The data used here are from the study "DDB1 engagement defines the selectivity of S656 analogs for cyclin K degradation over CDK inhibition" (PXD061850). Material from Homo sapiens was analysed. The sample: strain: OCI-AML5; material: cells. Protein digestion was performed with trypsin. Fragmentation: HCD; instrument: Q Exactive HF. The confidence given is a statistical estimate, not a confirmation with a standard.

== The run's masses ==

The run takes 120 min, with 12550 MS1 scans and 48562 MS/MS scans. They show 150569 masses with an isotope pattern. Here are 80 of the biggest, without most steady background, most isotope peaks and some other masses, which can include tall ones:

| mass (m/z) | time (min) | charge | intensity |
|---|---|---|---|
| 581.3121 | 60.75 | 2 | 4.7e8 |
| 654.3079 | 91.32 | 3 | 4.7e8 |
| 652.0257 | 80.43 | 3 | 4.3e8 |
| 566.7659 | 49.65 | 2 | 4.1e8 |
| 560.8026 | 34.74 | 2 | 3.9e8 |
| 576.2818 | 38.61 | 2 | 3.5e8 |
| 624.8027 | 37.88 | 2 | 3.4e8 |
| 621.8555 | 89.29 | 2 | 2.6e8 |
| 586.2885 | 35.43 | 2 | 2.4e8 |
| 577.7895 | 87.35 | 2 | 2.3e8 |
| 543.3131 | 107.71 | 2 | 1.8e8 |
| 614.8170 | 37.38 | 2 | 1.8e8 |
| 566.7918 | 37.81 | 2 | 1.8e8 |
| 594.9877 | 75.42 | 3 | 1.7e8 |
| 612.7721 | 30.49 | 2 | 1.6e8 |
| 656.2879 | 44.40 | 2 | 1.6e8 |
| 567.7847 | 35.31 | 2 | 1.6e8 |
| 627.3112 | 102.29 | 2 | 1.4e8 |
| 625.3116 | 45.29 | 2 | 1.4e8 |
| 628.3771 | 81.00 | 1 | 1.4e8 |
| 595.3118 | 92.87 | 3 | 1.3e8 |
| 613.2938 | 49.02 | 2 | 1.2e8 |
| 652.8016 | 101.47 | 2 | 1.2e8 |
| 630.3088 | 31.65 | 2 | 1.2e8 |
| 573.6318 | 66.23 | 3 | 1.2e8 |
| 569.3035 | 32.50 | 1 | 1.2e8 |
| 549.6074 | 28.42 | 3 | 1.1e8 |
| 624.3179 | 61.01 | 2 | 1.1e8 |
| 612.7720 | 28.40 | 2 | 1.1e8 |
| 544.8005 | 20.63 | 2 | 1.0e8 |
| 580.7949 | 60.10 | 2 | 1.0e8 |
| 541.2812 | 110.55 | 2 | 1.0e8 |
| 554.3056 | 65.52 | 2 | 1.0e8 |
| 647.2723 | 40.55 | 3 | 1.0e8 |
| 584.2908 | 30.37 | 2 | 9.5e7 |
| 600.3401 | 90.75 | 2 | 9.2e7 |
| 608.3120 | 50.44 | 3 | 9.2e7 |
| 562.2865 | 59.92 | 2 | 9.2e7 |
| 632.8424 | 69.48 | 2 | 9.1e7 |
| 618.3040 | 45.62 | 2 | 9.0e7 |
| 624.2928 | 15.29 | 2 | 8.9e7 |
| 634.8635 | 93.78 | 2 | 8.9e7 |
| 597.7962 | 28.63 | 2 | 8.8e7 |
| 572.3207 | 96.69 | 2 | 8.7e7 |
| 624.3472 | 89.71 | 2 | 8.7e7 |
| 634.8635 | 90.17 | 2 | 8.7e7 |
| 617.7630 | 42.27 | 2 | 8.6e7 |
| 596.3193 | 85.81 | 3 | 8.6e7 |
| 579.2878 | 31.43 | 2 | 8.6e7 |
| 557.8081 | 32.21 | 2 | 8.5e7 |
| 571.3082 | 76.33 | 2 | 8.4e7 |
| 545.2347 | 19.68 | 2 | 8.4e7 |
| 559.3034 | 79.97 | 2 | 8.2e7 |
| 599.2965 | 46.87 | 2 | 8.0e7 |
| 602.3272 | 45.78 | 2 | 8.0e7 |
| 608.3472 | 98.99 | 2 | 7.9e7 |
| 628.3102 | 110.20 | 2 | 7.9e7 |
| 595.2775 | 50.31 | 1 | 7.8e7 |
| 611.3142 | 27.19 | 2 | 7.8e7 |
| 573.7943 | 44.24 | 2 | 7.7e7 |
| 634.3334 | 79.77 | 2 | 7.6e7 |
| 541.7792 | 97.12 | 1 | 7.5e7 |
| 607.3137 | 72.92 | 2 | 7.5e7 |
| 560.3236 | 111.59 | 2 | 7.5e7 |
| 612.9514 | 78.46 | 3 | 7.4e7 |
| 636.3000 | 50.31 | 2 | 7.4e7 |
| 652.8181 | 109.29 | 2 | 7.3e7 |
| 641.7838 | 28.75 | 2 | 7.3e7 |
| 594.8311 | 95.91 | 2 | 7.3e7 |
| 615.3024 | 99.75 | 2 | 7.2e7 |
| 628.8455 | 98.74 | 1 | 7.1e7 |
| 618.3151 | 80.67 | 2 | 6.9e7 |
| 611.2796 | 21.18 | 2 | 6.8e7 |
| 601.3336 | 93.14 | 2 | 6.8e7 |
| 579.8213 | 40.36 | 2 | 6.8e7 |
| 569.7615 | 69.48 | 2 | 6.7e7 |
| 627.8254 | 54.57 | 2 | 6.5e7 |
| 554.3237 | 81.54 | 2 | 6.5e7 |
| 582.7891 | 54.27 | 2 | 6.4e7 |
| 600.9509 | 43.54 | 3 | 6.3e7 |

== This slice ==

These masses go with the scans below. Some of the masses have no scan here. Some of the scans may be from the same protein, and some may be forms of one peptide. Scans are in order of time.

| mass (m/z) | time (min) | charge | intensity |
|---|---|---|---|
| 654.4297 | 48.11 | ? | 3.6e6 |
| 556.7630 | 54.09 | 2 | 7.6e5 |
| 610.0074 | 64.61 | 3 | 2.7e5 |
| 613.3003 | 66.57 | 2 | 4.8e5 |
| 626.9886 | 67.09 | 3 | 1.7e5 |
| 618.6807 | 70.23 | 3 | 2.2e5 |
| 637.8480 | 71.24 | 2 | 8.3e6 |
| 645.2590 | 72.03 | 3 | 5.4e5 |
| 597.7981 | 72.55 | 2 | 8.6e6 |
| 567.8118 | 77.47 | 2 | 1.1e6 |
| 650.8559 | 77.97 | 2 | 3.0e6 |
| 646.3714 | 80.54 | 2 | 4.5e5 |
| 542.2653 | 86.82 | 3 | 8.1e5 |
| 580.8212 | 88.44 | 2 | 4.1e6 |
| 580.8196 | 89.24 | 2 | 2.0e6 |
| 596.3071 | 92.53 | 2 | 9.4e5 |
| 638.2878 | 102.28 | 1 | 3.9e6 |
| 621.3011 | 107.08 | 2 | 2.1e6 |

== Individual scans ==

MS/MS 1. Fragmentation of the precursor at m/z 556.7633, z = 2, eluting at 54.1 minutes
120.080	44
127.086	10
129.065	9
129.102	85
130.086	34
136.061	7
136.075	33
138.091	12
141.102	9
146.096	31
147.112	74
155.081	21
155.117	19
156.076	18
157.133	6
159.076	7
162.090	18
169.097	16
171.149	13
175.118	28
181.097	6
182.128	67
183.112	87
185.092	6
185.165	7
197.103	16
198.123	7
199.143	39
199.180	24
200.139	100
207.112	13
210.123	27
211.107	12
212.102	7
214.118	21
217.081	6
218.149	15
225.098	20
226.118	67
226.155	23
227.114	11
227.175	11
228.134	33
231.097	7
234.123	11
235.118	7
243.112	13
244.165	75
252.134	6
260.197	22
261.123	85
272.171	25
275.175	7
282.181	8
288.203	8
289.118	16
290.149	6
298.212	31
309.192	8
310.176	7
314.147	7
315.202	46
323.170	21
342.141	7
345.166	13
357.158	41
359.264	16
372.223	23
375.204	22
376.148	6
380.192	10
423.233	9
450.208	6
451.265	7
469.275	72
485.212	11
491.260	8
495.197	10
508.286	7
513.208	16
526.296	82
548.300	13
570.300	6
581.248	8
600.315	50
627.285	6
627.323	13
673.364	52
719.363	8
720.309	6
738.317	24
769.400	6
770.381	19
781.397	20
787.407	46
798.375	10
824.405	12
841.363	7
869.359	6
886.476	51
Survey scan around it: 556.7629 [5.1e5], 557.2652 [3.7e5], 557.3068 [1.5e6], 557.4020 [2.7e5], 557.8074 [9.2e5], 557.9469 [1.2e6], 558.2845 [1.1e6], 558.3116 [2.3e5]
Suggested sequence: (+26)-DFSHPQMPK
Posterior probability: 0.80
Close rivals: none of these - 0.20
Marked peaks: 120.08 imm F, 129.10 y1-H2O, 130.09 y1-NH3, 147.11 y1, 226.16 y2-H2O, 244.17 y2, 252.13 y4++, 261.12 a2, 289.12 b2, 357.16 internal-PQM, 375.20 y3, 376.15 b3, 450.21 internal-SHPQ, 485.21 a4, 495.20 b4-H2O, 513.21 b4, 600.32 y5, 720.31 b6-H2O, 738.32 b6, 824.41 y7, 841.36 a7, 869.36 b7

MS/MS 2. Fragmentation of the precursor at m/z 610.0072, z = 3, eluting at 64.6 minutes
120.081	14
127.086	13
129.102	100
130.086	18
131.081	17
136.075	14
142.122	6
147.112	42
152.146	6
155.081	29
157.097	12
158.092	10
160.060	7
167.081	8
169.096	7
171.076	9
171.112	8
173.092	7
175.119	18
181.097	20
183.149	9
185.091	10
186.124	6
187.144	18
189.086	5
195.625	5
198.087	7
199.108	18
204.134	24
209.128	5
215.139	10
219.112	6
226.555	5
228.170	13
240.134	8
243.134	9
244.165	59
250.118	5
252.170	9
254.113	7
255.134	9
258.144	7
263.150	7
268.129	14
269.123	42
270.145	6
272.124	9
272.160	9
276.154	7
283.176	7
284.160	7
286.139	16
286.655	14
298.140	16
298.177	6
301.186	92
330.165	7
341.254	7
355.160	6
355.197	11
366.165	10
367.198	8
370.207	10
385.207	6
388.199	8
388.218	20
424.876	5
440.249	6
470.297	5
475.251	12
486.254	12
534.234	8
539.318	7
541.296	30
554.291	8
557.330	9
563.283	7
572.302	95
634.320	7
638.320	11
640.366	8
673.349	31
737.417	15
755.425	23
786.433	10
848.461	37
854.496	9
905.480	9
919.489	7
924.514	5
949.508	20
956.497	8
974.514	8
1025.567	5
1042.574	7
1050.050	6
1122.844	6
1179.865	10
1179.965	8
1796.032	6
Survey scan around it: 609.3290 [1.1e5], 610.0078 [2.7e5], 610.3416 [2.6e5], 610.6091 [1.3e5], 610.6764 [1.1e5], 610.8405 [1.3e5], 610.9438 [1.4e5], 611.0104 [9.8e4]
Suggested sequence: VKLESPTVSTLTPSSPGK
Posterior probability: 0.99
Close rivals: none
Marked peaks: 129.10 y1-H2O, 130.09 y1-NH3, 147.11 y1, 186.12 y2-H2O, 204.13 y2, 228.17 b2, 254.11 internal-PSS-H2O, 268.13 internal-SPT-H2O, 272.12 internal-PSS, 283.18 y3-H2O, 284.16 y3-NH3, 286.14 internal-SPT, 286.66 y6++, 298.18 internal-PTV, 301.19 y3, 330.17 internal-LES, 341.25 b3, 370.21 y4-H2O, 385.21 y8-NH3++, 388.22 y4, 470.30 b4, 475.25 y5, 486.25 internal-PTVST, 539.32 b5-H2O, 554.29 y6-H2O, 557.33 b5, 572.30 y6, 673.35 y7, 737.42 b7-H2O, 755.43 b7, 786.43 y8, 854.50 b8, 956.50 y10-H2O, 974.51 y10, 1042.57 b10

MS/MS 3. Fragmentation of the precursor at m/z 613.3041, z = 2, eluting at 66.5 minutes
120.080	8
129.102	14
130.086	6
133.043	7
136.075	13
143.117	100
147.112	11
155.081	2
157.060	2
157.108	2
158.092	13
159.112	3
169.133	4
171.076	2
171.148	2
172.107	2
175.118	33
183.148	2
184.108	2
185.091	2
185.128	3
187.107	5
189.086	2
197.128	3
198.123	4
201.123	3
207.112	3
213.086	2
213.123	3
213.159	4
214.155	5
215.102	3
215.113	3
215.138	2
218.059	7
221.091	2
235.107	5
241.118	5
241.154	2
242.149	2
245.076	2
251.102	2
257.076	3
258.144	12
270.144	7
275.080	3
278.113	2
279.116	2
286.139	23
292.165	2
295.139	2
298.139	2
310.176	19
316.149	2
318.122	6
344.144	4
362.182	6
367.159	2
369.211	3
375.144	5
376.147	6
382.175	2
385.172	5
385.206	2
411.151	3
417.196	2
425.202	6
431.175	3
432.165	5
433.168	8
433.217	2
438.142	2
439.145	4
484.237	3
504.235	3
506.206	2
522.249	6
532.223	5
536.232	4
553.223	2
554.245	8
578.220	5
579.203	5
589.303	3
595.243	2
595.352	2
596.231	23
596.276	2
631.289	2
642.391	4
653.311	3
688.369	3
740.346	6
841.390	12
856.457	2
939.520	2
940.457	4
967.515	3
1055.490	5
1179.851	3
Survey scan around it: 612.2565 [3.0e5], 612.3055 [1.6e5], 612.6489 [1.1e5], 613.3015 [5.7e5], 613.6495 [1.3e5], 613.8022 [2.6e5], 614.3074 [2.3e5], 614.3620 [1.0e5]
Suggested sequence: (cam)-LDVTSVEDYK
Posterior probability: 0.85
Close rivals: none of these - 0.15
Marked peaks: 129.10 y1-H2O, 130.09 y1-NH3, 136.08 imm Y, 143.12 a1, 147.11 y1, 159.11 internal-SV-CO, 171.08 internal-TS-H2O, 187.11 internal-SV, 189.09 internal-TS, 201.12 internal-VT, 215.10 internal-DV, 245.08 internal-ED, 258.14 a2, 286.14 b2, 292.17 y2-H2O, 298.14 internal-DVT-H2O, 310.18 y2, 316.15 internal-DVT, 344.14 internal-VED, 385.21 b3, 417.20 internal-TSVE, 425.20 y3, 431.18 internal-SVED, 536.23 y4-H2O, 554.25 y4, 653.31 y5, 740.35 y6, 841.39 y7, 940.46 y8, 1055.49 y9

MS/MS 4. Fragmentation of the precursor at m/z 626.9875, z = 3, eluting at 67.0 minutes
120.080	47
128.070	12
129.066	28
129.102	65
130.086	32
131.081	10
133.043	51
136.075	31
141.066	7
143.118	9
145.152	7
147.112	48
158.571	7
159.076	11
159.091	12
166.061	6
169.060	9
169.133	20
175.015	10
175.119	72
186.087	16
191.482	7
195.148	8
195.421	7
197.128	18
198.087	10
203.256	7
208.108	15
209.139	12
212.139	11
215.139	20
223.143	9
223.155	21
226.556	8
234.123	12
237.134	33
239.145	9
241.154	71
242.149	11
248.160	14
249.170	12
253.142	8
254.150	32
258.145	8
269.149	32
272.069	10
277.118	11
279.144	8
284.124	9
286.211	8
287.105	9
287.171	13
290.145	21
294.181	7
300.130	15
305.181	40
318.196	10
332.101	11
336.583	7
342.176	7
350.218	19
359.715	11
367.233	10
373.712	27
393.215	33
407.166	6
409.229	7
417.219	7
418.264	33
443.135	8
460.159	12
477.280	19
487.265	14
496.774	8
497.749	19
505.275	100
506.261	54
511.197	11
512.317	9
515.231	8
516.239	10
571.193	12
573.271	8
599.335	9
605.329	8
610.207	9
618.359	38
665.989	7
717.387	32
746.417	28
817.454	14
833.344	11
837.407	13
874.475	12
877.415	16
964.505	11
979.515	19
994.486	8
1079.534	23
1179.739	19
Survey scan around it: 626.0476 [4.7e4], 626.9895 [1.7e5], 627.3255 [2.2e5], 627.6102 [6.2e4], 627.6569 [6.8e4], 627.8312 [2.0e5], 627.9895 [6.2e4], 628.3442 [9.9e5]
Suggested sequence: (+26)-EIVHIQAGQC(cam)GNQIGTK
Posterior probability: 0.90
Close rivals: none
Marked peaks: 128.07 a1, 129.10 y1-H2O, 130.09 y1-NH3, 133.04 imm C(cam), 147.11 y1, 241.15 a2, 248.16 y2, 253.14 b4++, 269.15 b2, 287.17 y3-H2O, 300.13 internal-GNQ, 305.18 y3, 332.10 internal-C(cam)GN, 350.22 internal-IVH, 373.71 b6++, 409.23 b7++, 418.26 y4, 460.16 internal-QC(cam)GN, 477.28 a4, 487.27 b4-H2O, 505.28 b4, 573.27 b10-NH3++, 618.36 b5, 717.39 y7, 746.42 b6, 817.45 b7, 874.48 b8, 877.42 y8

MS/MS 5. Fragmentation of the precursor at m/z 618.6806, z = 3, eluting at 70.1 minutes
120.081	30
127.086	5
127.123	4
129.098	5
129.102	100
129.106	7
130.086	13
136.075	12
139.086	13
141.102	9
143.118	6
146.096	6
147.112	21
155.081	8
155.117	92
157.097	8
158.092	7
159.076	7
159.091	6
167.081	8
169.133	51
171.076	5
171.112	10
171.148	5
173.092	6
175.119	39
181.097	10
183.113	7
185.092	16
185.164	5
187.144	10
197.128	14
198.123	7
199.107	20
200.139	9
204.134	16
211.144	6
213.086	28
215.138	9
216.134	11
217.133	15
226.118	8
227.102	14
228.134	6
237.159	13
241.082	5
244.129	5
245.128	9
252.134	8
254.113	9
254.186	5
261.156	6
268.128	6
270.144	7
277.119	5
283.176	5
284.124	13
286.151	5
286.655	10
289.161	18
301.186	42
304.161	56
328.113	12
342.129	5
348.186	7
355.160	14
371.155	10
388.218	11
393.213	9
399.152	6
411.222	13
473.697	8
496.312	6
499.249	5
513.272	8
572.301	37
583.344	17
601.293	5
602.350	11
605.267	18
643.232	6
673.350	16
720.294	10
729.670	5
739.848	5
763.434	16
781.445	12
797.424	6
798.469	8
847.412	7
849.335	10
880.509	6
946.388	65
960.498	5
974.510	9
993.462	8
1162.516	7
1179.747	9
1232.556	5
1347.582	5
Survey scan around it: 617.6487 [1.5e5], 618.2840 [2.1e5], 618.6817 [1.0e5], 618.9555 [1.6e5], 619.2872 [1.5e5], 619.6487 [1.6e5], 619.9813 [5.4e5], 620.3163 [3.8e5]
Against scan 2, the neutral mass is about 26.02 Da heavier. Shared peaks include scan 2's y1, y2, y3, y4, y6, y6++, y7 and y10. Shifted by that mass: that scan's b2 to 254.19, b4 to 496.31, b5 to 583.34, b7 to 781.45, b8 to 880.51.
Suggested sequence: (+26)-VKLESPTVSTLTPSSPGK
Posterior probability: 0.90
Close rivals: none
Marked peaks: 129.10 y1-H2O, 130.09 y1-NH3, 147.11 y1, 204.13 y2, 237.16 b2-NH3, 254.19 b2, 283.18 y3-H2O, 286.66 y6++, 301.19 y3, 388.22 y4, 496.31 b4, 572.30 y6, 583.34 b5, 673.35 y7, 763.43 b7-H2O, 781.45 b7, 880.51 b8, 974.51 y10

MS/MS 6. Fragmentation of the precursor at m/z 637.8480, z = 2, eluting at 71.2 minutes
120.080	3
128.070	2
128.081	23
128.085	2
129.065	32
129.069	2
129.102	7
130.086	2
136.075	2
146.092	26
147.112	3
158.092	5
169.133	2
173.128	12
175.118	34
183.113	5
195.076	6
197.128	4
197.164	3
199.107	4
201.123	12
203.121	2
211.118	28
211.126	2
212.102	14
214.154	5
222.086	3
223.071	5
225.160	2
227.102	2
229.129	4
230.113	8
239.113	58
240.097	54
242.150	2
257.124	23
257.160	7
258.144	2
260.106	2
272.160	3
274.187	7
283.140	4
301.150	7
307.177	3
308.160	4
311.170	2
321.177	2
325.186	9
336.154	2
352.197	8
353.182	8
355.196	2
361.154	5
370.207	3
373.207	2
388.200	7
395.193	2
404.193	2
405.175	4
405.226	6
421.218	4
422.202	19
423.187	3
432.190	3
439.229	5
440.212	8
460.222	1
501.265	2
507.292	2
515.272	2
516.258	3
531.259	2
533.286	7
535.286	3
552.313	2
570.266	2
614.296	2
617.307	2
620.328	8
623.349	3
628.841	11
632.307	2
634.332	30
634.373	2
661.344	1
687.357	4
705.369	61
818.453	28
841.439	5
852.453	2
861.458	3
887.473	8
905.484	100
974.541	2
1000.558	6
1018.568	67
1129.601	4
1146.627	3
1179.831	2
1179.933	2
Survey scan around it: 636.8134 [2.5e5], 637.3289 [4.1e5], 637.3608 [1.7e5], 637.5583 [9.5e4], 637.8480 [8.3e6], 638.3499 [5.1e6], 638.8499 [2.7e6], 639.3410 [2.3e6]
Suggested sequence: QQISLATQMVR
Posterior probability: 0.99
Close rivals: none
Marked peaks: 158.09 y1-NH3, 173.13 internal-IS-CO, 175.12 y1, 183.11 internal-IS-H2O, 201.12 internal-IS, 212.10 internal-TQ-H2O, 214.15 internal-QI-CO, 229.13 a2, 230.11 internal-TQ, 239.11 b2-H2O, 240.10 b2-NH3, 242.15 internal-QI, 257.12 b2, 257.16 y2-NH3, 260.11 internal-QM, 272.16 internal-SLA, 274.19 y2, 283.14 internal-ATQ-H2O, 301.15 internal-ATQ, 352.20 b3-H2O, 353.18 b3-NH3, 361.15 internal-TQM, 370.21 b3, 373.21 internal-SLAT, 388.20 y3-NH3, 405.23 y3, 432.19 internal-ATQM, 439.23 b4-H2O, 440.21 b4-NH3, 460.22 internal-TQMV, 515.27 y4-H2O, 516.26 y4-NH3, 533.29 y4, 552.31 b5-H2O, 617.31 y5-NH3, 623.35 b6-H2O, 628.84 p-H2O++, 634.33 y5, 687.36 y6-H2O, 705.37 y6, 818.45 y7, 852.45 b8-H2O, 887.47 y8-H2O, 905.48 y8, 1000.56 y9-H2O, 1018.57 y9, 1129.60 y10-NH3, 1146.63 y10

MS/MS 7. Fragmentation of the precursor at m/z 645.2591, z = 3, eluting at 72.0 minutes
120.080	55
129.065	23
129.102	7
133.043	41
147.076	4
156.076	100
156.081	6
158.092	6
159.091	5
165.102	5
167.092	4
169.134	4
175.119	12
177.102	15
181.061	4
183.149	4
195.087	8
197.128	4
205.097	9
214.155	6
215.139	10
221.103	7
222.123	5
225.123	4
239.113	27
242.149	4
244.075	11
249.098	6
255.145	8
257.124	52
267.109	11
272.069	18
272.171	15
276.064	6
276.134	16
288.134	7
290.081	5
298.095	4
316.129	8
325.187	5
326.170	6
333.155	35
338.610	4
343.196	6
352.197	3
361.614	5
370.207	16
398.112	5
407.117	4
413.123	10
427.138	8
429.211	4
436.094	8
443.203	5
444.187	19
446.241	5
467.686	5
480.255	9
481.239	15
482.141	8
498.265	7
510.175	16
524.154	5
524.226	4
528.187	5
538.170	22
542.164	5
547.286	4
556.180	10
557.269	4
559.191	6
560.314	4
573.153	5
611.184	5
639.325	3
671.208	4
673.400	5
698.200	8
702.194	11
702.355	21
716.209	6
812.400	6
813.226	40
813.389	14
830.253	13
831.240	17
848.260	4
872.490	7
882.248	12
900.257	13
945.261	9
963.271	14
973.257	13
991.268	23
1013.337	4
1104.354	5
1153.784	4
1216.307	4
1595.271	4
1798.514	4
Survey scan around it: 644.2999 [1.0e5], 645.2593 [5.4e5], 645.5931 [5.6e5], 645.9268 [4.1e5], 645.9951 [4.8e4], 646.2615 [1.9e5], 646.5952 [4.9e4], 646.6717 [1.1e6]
Suggested sequence: EC(cam)EHC(cam)DC(cam)LQGFQLTH
Posterior probability: 0.99
Close rivals: none
Marked peaks: 120.08 imm F, 129.07 y2++, 133.04 imm C(cam), 156.08 y1, 177.10 internal-GF-CO, 197.13 internal-LT-H2O, 205.10 internal-GF, 214.16 internal-LQ-CO, 215.14 internal-LT, 239.11 y2-H2O, 242.15 internal-LQ, 249.10 internal-EH-H2O, 257.12 y2, 267.11 internal-EH, 272.07 b2-H2O, 276.06 internal-C(cam)D, 276.13 internal-FQ, 290.08 b2, 298.10 internal-HC(cam), 325.19 internal-QLT-H2O, 333.16 internal-QGF, 343.20 internal-QLT, 352.20 y3-H2O, 370.21 y3, 407.12 b6-H2O++, 413.12 internal-HC(cam)D, 427.14 internal-C(cam)EH, 436.09 internal-C(cam)DC(cam), 446.24 internal-LQGF, 480.26 y4-H2O, 481.24 y4-NH3, 498.27 y4, 528.19 a4, 538.17 b4-H2O, 542.16 internal-EHC(cam)D, 556.18 b4, 573.15 internal-HC(cam)DC(cam), 698.20 b5-H2O, 702.36 y6, 716.21 b5, 812.40 y7-H2O, 813.23 b6-H2O, 813.39 y7-NH3, 831.24 b6, 963.27 a7, 973.26 b7-H2O, 991.27 b7, 1104.35 b8

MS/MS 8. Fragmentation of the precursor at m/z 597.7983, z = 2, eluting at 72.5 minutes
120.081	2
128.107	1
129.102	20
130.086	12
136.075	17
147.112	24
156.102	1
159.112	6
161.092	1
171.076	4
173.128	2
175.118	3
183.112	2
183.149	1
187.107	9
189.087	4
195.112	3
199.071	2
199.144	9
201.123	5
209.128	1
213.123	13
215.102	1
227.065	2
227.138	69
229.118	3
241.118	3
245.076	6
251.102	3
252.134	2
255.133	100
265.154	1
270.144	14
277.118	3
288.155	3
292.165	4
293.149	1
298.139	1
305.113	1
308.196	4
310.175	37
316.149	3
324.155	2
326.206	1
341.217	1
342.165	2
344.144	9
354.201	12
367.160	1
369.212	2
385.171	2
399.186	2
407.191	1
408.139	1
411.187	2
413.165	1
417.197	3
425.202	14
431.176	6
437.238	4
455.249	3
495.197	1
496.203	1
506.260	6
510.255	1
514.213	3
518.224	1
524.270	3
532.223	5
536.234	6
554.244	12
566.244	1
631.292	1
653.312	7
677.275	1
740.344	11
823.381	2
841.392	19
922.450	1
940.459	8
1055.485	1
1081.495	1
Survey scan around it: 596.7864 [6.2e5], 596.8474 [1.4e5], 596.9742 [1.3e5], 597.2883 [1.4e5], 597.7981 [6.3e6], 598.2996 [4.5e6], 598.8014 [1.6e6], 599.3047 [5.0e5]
Against scan 3, this peptide measures about 31.01 Da lighter. Recurring here: that scan's y2, y3, y4, y5, y6, y7, y8 and y9. Shifted by that mass: that scan's b2 to 255.13, b3 to 354.20.
Suggested sequence: (+26)-LDVTSVEDYK
Posterior probability: 0.85
Close rivals: none of these - 0.15
Marked peaks: 129.10 y1-H2O, 130.09 y1-NH3, 136.08 imm Y, 147.11 y1, 159.11 internal-SV-CO, 161.09 internal-TS-CO, 171.08 internal-TS-H2O, 173.13 internal-VT-CO, 183.11 internal-VT-H2O, 187.11 internal-SV, 189.09 internal-TS, 201.12 internal-VT, 215.10 internal-DV, 227.07 internal-ED-H2O, 227.14 a2, 229.12 internal-VE, 245.08 internal-ED, 255.13 b2, 270.14 internal-VTS-H2O, 288.16 internal-VTS, 292.17 y2-H2O, 293.15 y2-NH3, 298.14 internal-DVT-H2O, 310.18 y2, 316.15 internal-DVT, 326.21 a3, 344.14 internal-VED, 354.20 b3, 407.19 y3-H2O, 408.14 internal-EDY, 417.20 internal-TSVE, 425.20 y3, 431.18 internal-SVED, 437.24 b4-H2O, 455.25 b4, 524.27 b5-H2O, 536.23 y4-H2O, 554.24 y4, 653.31 y5, 740.34 y6, 823.38 y7-H2O, 841.39 y7, 922.45 y8-H2O, 940.46 y8, 1055.49 y9

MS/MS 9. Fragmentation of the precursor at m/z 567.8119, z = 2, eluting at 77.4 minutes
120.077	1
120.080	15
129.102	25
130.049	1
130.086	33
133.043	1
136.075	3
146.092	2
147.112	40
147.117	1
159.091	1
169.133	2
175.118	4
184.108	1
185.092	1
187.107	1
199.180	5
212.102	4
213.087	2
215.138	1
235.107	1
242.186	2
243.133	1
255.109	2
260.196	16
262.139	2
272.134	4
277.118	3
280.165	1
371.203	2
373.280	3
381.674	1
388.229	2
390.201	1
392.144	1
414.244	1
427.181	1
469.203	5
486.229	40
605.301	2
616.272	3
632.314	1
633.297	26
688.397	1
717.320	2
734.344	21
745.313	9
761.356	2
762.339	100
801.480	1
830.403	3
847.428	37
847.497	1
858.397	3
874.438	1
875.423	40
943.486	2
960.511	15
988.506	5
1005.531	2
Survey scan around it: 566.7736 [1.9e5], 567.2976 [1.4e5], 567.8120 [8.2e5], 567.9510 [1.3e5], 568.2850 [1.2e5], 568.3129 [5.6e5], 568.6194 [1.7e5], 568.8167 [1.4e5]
Suggested sequence: RDVDFELIK
Posterior probability: 0.99
Close rivals: none
Marked peaks: 120.08 imm F, 129.10 y1-H2O, 130.09 y1-NH3, 147.11 y1, 215.14 internal-EL-CO, 235.11 b4-NH3++, 242.19 y2-H2O, 243.13 internal-EL, 255.11 b2-NH3, 260.20 y2, 272.13 b2, 277.12 internal-FE, 371.20 b3, 373.28 y3, 381.67 b6++, 390.20 internal-FEL, 392.14 internal-DFE, 469.20 b4-NH3, 486.23 b4, 605.30 a5, 616.27 b5-NH3, 633.30 b5, 734.34 a6, 745.31 b6-NH3, 762.34 b6, 847.43 a7, 858.40 b7-NH3, 875.42 b7, 960.51 a8, 988.51 b8

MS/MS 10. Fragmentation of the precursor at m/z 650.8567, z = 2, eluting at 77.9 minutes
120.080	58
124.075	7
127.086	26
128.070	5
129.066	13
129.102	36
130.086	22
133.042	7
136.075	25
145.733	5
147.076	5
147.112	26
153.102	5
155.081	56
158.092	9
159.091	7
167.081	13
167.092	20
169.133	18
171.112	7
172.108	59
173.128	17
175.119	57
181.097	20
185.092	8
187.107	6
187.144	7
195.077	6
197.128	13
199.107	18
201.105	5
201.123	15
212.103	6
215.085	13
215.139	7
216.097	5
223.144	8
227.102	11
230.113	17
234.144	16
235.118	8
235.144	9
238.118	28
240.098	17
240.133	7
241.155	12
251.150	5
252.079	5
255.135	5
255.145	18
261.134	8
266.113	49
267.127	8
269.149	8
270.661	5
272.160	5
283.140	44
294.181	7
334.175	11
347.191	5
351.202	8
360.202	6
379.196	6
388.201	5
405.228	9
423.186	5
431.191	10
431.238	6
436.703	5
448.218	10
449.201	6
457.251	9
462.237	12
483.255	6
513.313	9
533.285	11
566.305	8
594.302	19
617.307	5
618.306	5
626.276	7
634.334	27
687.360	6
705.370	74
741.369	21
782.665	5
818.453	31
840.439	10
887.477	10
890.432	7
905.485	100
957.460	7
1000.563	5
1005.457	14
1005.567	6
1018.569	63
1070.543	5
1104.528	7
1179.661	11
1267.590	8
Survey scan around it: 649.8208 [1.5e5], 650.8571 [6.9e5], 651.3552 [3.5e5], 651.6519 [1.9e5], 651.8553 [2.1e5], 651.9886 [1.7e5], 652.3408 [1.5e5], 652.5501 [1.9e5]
Against scan 6, this peptide measures about 26.02 Da heavier. The peaks in common include scan 6's y1, y3, y4, y5, y6, y7, y8 and y9. Shifted by that mass: that scan's b2 to 283.14.
Suggested sequence: (+26)-QQISLATQMVR
Posterior probability: 0.90
Close rivals: none
Marked peaks: 127.09 a1, 155.08 b1, 158.09 y1-NH3, 173.13 internal-IS-CO, 175.12 y1, 201.12 internal-IS, 212.10 internal-TQ-H2O, 230.11 internal-TQ, 255.15 a2, 266.11 b2-NH3, 272.16 internal-SLA, 283.14 b2, 379.20 b3-NH3, 388.20 y3-NH3, 405.23 y3, 483.26 b4, 533.29 y4, 617.31 y5-NH3, 634.33 y5, 687.36 y6-H2O, 705.37 y6, 818.45 y7, 887.48 y8-H2O, 905.49 y8, 1000.56 y9-H2O, 1018.57 y9

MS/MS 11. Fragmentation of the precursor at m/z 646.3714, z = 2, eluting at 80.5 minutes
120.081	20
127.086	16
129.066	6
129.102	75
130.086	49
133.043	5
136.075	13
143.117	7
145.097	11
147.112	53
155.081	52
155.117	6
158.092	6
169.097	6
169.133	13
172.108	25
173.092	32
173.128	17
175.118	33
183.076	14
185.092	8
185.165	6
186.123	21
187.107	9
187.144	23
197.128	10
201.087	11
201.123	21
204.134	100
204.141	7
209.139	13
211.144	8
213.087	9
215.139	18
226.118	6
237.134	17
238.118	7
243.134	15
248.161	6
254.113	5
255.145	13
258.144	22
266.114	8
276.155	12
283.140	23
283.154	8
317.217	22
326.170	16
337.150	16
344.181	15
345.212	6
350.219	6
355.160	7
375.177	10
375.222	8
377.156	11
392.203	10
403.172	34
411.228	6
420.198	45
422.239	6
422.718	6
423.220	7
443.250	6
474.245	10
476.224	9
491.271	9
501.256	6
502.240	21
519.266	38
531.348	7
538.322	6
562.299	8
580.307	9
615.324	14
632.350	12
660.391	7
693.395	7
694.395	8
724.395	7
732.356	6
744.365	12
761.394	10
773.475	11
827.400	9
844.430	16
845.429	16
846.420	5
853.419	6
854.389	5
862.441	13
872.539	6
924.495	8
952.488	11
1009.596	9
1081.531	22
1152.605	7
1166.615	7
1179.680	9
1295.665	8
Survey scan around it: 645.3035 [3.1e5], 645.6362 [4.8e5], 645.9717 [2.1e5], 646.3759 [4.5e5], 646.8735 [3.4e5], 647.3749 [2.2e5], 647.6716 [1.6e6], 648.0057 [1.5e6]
Suggested sequence: (+26)-QQHVIETLIGK
Posterior probability: 0.90
Close rivals: none
Marked peaks: 127.09 a1, 129.10 y1-H2O, 130.09 y1-NH3, 147.11 y1, 155.08 b1, 186.12 y2-H2O, 187.11 y2-NH3, 187.14 internal-TL-CO, 197.13 internal-TL-H2O, 204.13 y2, 209.14 internal-HV-CO, 215.14 internal-TL, 237.13 internal-HV, 243.13 internal-IE, 255.15 a2, 266.11 b2-NH3, 283.14 b2, 317.22 y3, 326.17 internal-IET-H2O, 344.18 internal-IET, 350.22 internal-HVI, 392.20 a3, 403.17 b3-NH3, 420.20 b3, 422.72 b7-H2O++, 423.22 b7-H2O++ isotope, 443.25 internal-VIET, 491.27 a4, 501.26 b4-H2O, 502.24 b4-NH3, 519.27 b4, 531.35 y5, 615.32 b5-NH3, 632.35 b5, 660.39 y6, 744.37 b6-NH3, 761.39 b6, 773.48 y7, 844.43 b7-H2O, 845.43 b7-H2O isotope, 862.44 b7, 872.54 y8, 1009.60 y9

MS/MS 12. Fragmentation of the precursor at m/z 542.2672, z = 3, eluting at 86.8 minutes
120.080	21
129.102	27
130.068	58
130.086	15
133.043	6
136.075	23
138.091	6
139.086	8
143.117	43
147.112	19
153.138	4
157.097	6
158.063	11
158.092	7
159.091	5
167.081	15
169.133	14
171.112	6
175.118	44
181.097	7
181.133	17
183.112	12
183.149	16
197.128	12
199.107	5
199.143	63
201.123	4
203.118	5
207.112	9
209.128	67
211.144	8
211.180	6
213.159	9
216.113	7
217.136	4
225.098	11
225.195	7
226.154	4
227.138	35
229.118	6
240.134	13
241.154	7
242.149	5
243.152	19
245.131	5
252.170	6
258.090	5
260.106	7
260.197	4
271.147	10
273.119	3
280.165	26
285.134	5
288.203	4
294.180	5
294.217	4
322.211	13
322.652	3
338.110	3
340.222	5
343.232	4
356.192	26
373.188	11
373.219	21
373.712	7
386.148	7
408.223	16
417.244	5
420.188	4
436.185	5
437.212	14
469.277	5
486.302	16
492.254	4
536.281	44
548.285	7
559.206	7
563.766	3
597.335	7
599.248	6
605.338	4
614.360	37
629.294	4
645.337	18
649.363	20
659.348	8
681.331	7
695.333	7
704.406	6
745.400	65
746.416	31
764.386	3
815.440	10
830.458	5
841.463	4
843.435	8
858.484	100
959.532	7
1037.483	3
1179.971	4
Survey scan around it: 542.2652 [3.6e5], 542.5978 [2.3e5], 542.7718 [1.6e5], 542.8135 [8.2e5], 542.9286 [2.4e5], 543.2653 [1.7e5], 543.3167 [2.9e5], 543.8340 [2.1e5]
Suggested sequence: (+26)-MLLDSEQHPC(cam)QLK
Posterior probability: 0.40
Close rivals: none of these - 0.60
Marked peaks: 129.10 y1-H2O, 130.07 a1, 130.09 y1-NH3, 133.04 imm C(cam), 147.11 y1, 158.06 b1, 243.15 a2, 260.20 y2, 271.15 b2, 548.29 y4, 563.77 y9++, 645.34 y5

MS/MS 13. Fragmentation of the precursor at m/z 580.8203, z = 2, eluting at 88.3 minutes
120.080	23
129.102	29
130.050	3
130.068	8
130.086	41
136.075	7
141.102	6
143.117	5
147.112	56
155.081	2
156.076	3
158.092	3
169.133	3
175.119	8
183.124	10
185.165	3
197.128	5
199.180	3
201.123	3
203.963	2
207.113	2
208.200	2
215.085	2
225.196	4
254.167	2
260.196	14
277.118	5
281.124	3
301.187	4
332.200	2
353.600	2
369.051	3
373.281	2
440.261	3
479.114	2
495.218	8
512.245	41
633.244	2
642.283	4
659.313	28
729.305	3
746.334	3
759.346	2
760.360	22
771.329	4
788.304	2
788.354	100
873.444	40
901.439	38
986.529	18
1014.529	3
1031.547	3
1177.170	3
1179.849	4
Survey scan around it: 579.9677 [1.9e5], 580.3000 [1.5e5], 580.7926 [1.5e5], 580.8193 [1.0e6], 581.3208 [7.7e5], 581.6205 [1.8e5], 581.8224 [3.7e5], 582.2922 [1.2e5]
Compared with scan 9, the neutral mass is about 26.02 Da heavier. Shared peaks include scan 9's y1, y2 and y3. Moved by the same mass: scan 9's b4 to 512.25, b5 to 659.31, b6 to 788.35, b7 to 901.44, b8 to 1014.53.
Suggested sequence: (+26)-RDVDFELIK
Posterior probability: 0.85
Close rivals: none of these - 0.15
Marked peaks: 120.08 imm F, 129.10 y1-H2O, 130.09 y1-NH3, 147.11 y1, 183.12 b1, 260.20 y2, 277.12 internal-FE, 281.12 b2-NH3, 373.28 y3, 495.22 b4-NH3, 512.25 b4, 642.28 b5-NH3, 659.31 b5, 760.36 a6, 771.33 b6-NH3, 788.35 b6, 873.44 a7, 901.44 b7, 986.53 a8, 1014.53 b8

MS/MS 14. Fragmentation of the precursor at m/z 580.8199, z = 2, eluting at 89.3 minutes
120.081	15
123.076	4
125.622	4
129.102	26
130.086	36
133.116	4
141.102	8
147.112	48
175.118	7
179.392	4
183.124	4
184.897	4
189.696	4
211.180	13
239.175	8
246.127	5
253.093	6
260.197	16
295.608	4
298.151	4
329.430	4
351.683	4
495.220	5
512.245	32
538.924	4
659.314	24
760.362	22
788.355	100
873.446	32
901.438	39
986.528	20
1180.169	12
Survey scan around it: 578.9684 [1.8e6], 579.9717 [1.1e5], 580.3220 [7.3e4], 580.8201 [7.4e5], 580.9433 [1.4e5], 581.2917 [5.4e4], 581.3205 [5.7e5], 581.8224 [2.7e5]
Same precursor as scan 13. Shared peaks include scan 13's b1, b4, b5, b6, b7, y1 and y2.
Suggested sequence: (+26)-RDVDFELIK
Posterior probability: 0.85
Close rivals: none of these - 0.15
Marked peaks: 120.08 imm F, 129.10 y1-H2O, 130.09 y1-NH3, 147.11 y1, 183.12 b1, 260.20 y2, 298.15 b2, 495.22 b4-NH3, 512.25 b4, 659.31 b5, 760.36 a6, 788.36 b6, 873.45 a7, 901.44 b7

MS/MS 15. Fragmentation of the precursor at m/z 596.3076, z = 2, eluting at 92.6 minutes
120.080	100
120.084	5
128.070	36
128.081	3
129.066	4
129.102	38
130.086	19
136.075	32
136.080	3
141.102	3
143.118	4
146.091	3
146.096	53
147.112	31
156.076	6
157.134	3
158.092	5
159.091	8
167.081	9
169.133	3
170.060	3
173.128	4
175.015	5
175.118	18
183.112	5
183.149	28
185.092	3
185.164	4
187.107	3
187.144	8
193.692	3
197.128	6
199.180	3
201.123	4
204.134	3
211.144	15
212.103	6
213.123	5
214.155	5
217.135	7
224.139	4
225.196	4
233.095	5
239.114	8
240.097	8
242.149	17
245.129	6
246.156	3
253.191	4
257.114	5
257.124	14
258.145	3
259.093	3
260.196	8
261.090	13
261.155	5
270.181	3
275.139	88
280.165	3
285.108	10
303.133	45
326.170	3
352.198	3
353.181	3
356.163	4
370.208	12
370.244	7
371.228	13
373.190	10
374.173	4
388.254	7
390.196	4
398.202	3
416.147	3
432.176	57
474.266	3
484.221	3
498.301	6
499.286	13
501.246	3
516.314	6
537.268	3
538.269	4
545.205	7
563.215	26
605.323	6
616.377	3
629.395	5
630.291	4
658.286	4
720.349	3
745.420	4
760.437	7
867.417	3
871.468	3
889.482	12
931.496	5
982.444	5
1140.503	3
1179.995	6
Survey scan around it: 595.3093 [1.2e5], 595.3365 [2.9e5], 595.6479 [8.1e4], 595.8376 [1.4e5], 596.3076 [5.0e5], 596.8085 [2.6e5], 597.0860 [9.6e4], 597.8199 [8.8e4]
Suggested sequence: (+26)-FEEMIQQIK
Posterior probability: 0.90
Close rivals: none
Marked peaks: 120.08 imm F, 129.10 y1-H2O, 130.09 y1-NH3, 146.10 a1, 147.11 y1, 214.16 internal-IQ-CO, 217.14 internal-MI-CO, 233.10 internal-EM-CO, 242.15 internal-IQ, 245.13 internal-MI, 257.12 internal-QQ, 259.09 internal-EE, 260.20 y2, 261.09 internal-EM, 275.14 a2, 303.13 b2, 356.16 internal-EMI-H2O, 370.21 internal-IQQ, 370.24 y3-H2O, 371.23 y3-NH3, 373.19 internal-MIQ, 374.17 internal-EMI, 388.25 y3, 432.18 b3, 498.30 y4-H2O, 499.29 y4-NH3, 501.25 y8-NH3++, 516.31 y4, 545.21 b4-H2O, 563.22 b4, 629.40 y5, 658.29 b5-H2O, 760.44 y6, 871.47 y7-H2O, 889.48 y7

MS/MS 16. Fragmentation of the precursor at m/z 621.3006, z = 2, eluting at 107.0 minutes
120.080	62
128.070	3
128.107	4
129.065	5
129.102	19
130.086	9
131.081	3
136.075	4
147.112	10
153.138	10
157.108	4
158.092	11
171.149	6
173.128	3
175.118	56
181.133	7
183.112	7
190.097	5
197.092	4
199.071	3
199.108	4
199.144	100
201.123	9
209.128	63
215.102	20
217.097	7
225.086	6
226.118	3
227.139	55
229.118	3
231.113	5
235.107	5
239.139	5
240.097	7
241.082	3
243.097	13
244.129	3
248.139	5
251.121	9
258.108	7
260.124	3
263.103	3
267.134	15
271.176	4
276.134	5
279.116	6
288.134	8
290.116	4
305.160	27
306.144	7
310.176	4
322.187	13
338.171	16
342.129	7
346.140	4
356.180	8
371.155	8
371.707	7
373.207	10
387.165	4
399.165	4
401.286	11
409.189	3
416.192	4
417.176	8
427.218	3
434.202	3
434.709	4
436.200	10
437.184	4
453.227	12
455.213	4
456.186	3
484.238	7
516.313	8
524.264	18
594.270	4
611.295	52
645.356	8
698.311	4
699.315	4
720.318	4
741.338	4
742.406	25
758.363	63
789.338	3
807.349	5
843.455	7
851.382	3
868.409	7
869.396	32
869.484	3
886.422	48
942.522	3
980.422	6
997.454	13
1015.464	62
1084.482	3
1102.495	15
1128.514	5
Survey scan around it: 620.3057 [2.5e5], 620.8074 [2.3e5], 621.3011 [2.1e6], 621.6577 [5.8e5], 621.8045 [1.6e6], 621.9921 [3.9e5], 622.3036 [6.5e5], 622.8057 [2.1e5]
Suggested sequence: (+26)-ISEQFSAMFR
Posterior probability: 0.85
Close rivals: none of these - 0.15
Marked peaks: 120.08 imm F, 157.11 y1-H2O, 158.09 y1-NH3, 175.12 y1, 199.14 a2, 209.13 b2-H2O, 217.10 internal-FS-H2O, 227.14 b2, 235.11 internal-FS, 240.10 internal-EQ-H2O, 248.14 internal-QF-CO, 251.12 internal-MF-CO, 258.11 internal-EQ, 276.13 internal-QF, 279.12 internal-MF, 288.13 internal-FSA-H2O, 290.12 internal-SAM, 305.16 y2-NH3, 306.14 internal-FSA, 322.19 y2, 338.17 b3-H2O, 356.18 b3, 434.20 internal-QFSA, 434.71 y7-H2O++, 436.20 y3-NH3, 437.18 internal-FSAM, 453.23 y3, 484.24 b4, 524.26 y4, 594.27 y5-NH3, 611.30 y5, 741.34 y6-NH3, 758.36 y6, 868.41 y7-H2O, 869.40 y7-NH3, 886.42 y7, 997.45 y8-H2O, 1015.46 y8, 1084.48 y9-H2O, 1102.50 y9

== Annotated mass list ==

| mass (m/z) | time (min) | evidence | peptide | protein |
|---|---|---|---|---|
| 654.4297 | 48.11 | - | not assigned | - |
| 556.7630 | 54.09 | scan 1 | (+26)-DFSHPQMPK (uncertain) | CCT5, if the peptide is right |
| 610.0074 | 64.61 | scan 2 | VKLESPTVSTLTPSSPGK | PYCR2 |
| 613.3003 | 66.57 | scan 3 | (cam)-LDVTSVEDYK | CCT5 |
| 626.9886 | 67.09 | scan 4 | (+26)-EIVHIQAGQC(cam)GNQIGTK | TUBB6 |
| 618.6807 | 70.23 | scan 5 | (+26)-VKLESPTVSTLTPSSPGK | PYCR2 |
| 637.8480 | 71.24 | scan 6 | QQISLATQMVR | CCT5 |
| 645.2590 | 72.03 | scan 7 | EC(cam)EHC(cam)DC(cam)LQGFQLTH | TUBB6 |
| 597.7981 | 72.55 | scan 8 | (+26)-LDVTSVEDYK | CCT5 |
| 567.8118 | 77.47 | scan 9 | RDVDFELIK | CCT5 |
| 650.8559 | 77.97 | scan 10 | (+26)-QQISLATQMVR | CCT5 |
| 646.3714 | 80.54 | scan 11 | (+26)-QQHVIETLIGK | CCT5 |
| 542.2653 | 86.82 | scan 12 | (+26)-MLLDSEQHPC(cam)QLK (only a guess) | PYCR2, if the peptide is right |
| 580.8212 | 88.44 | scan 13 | (+26)-RDVDFELIK | CCT5 |
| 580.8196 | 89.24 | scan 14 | (+26)-RDVDFELIK | CCT5 |
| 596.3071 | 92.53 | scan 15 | (+26)-FEEMIQQIK | CCT5 |
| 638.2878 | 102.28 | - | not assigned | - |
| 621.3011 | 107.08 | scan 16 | (+26)-ISEQFSAMFR | TUBB6 |

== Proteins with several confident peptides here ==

- Scans 3, 6, 8, 9, 10, 11, 13, 14 and 15: 5 peptides of T-complex protein 1 subunit epsilon (CCT5, P48643). These scans cover residues 202-210, 266-275, 285-293, 503-513 and 515-525 of its 541 residues. Scan 1 may belong here too.
- Scans 4, 7 and 16: 3 peptides of Tubulin beta-6 chain (TUBB6, Q9BUF5). These scans cover residues 3-19, 123-137 and 381-390 of its 446 residues.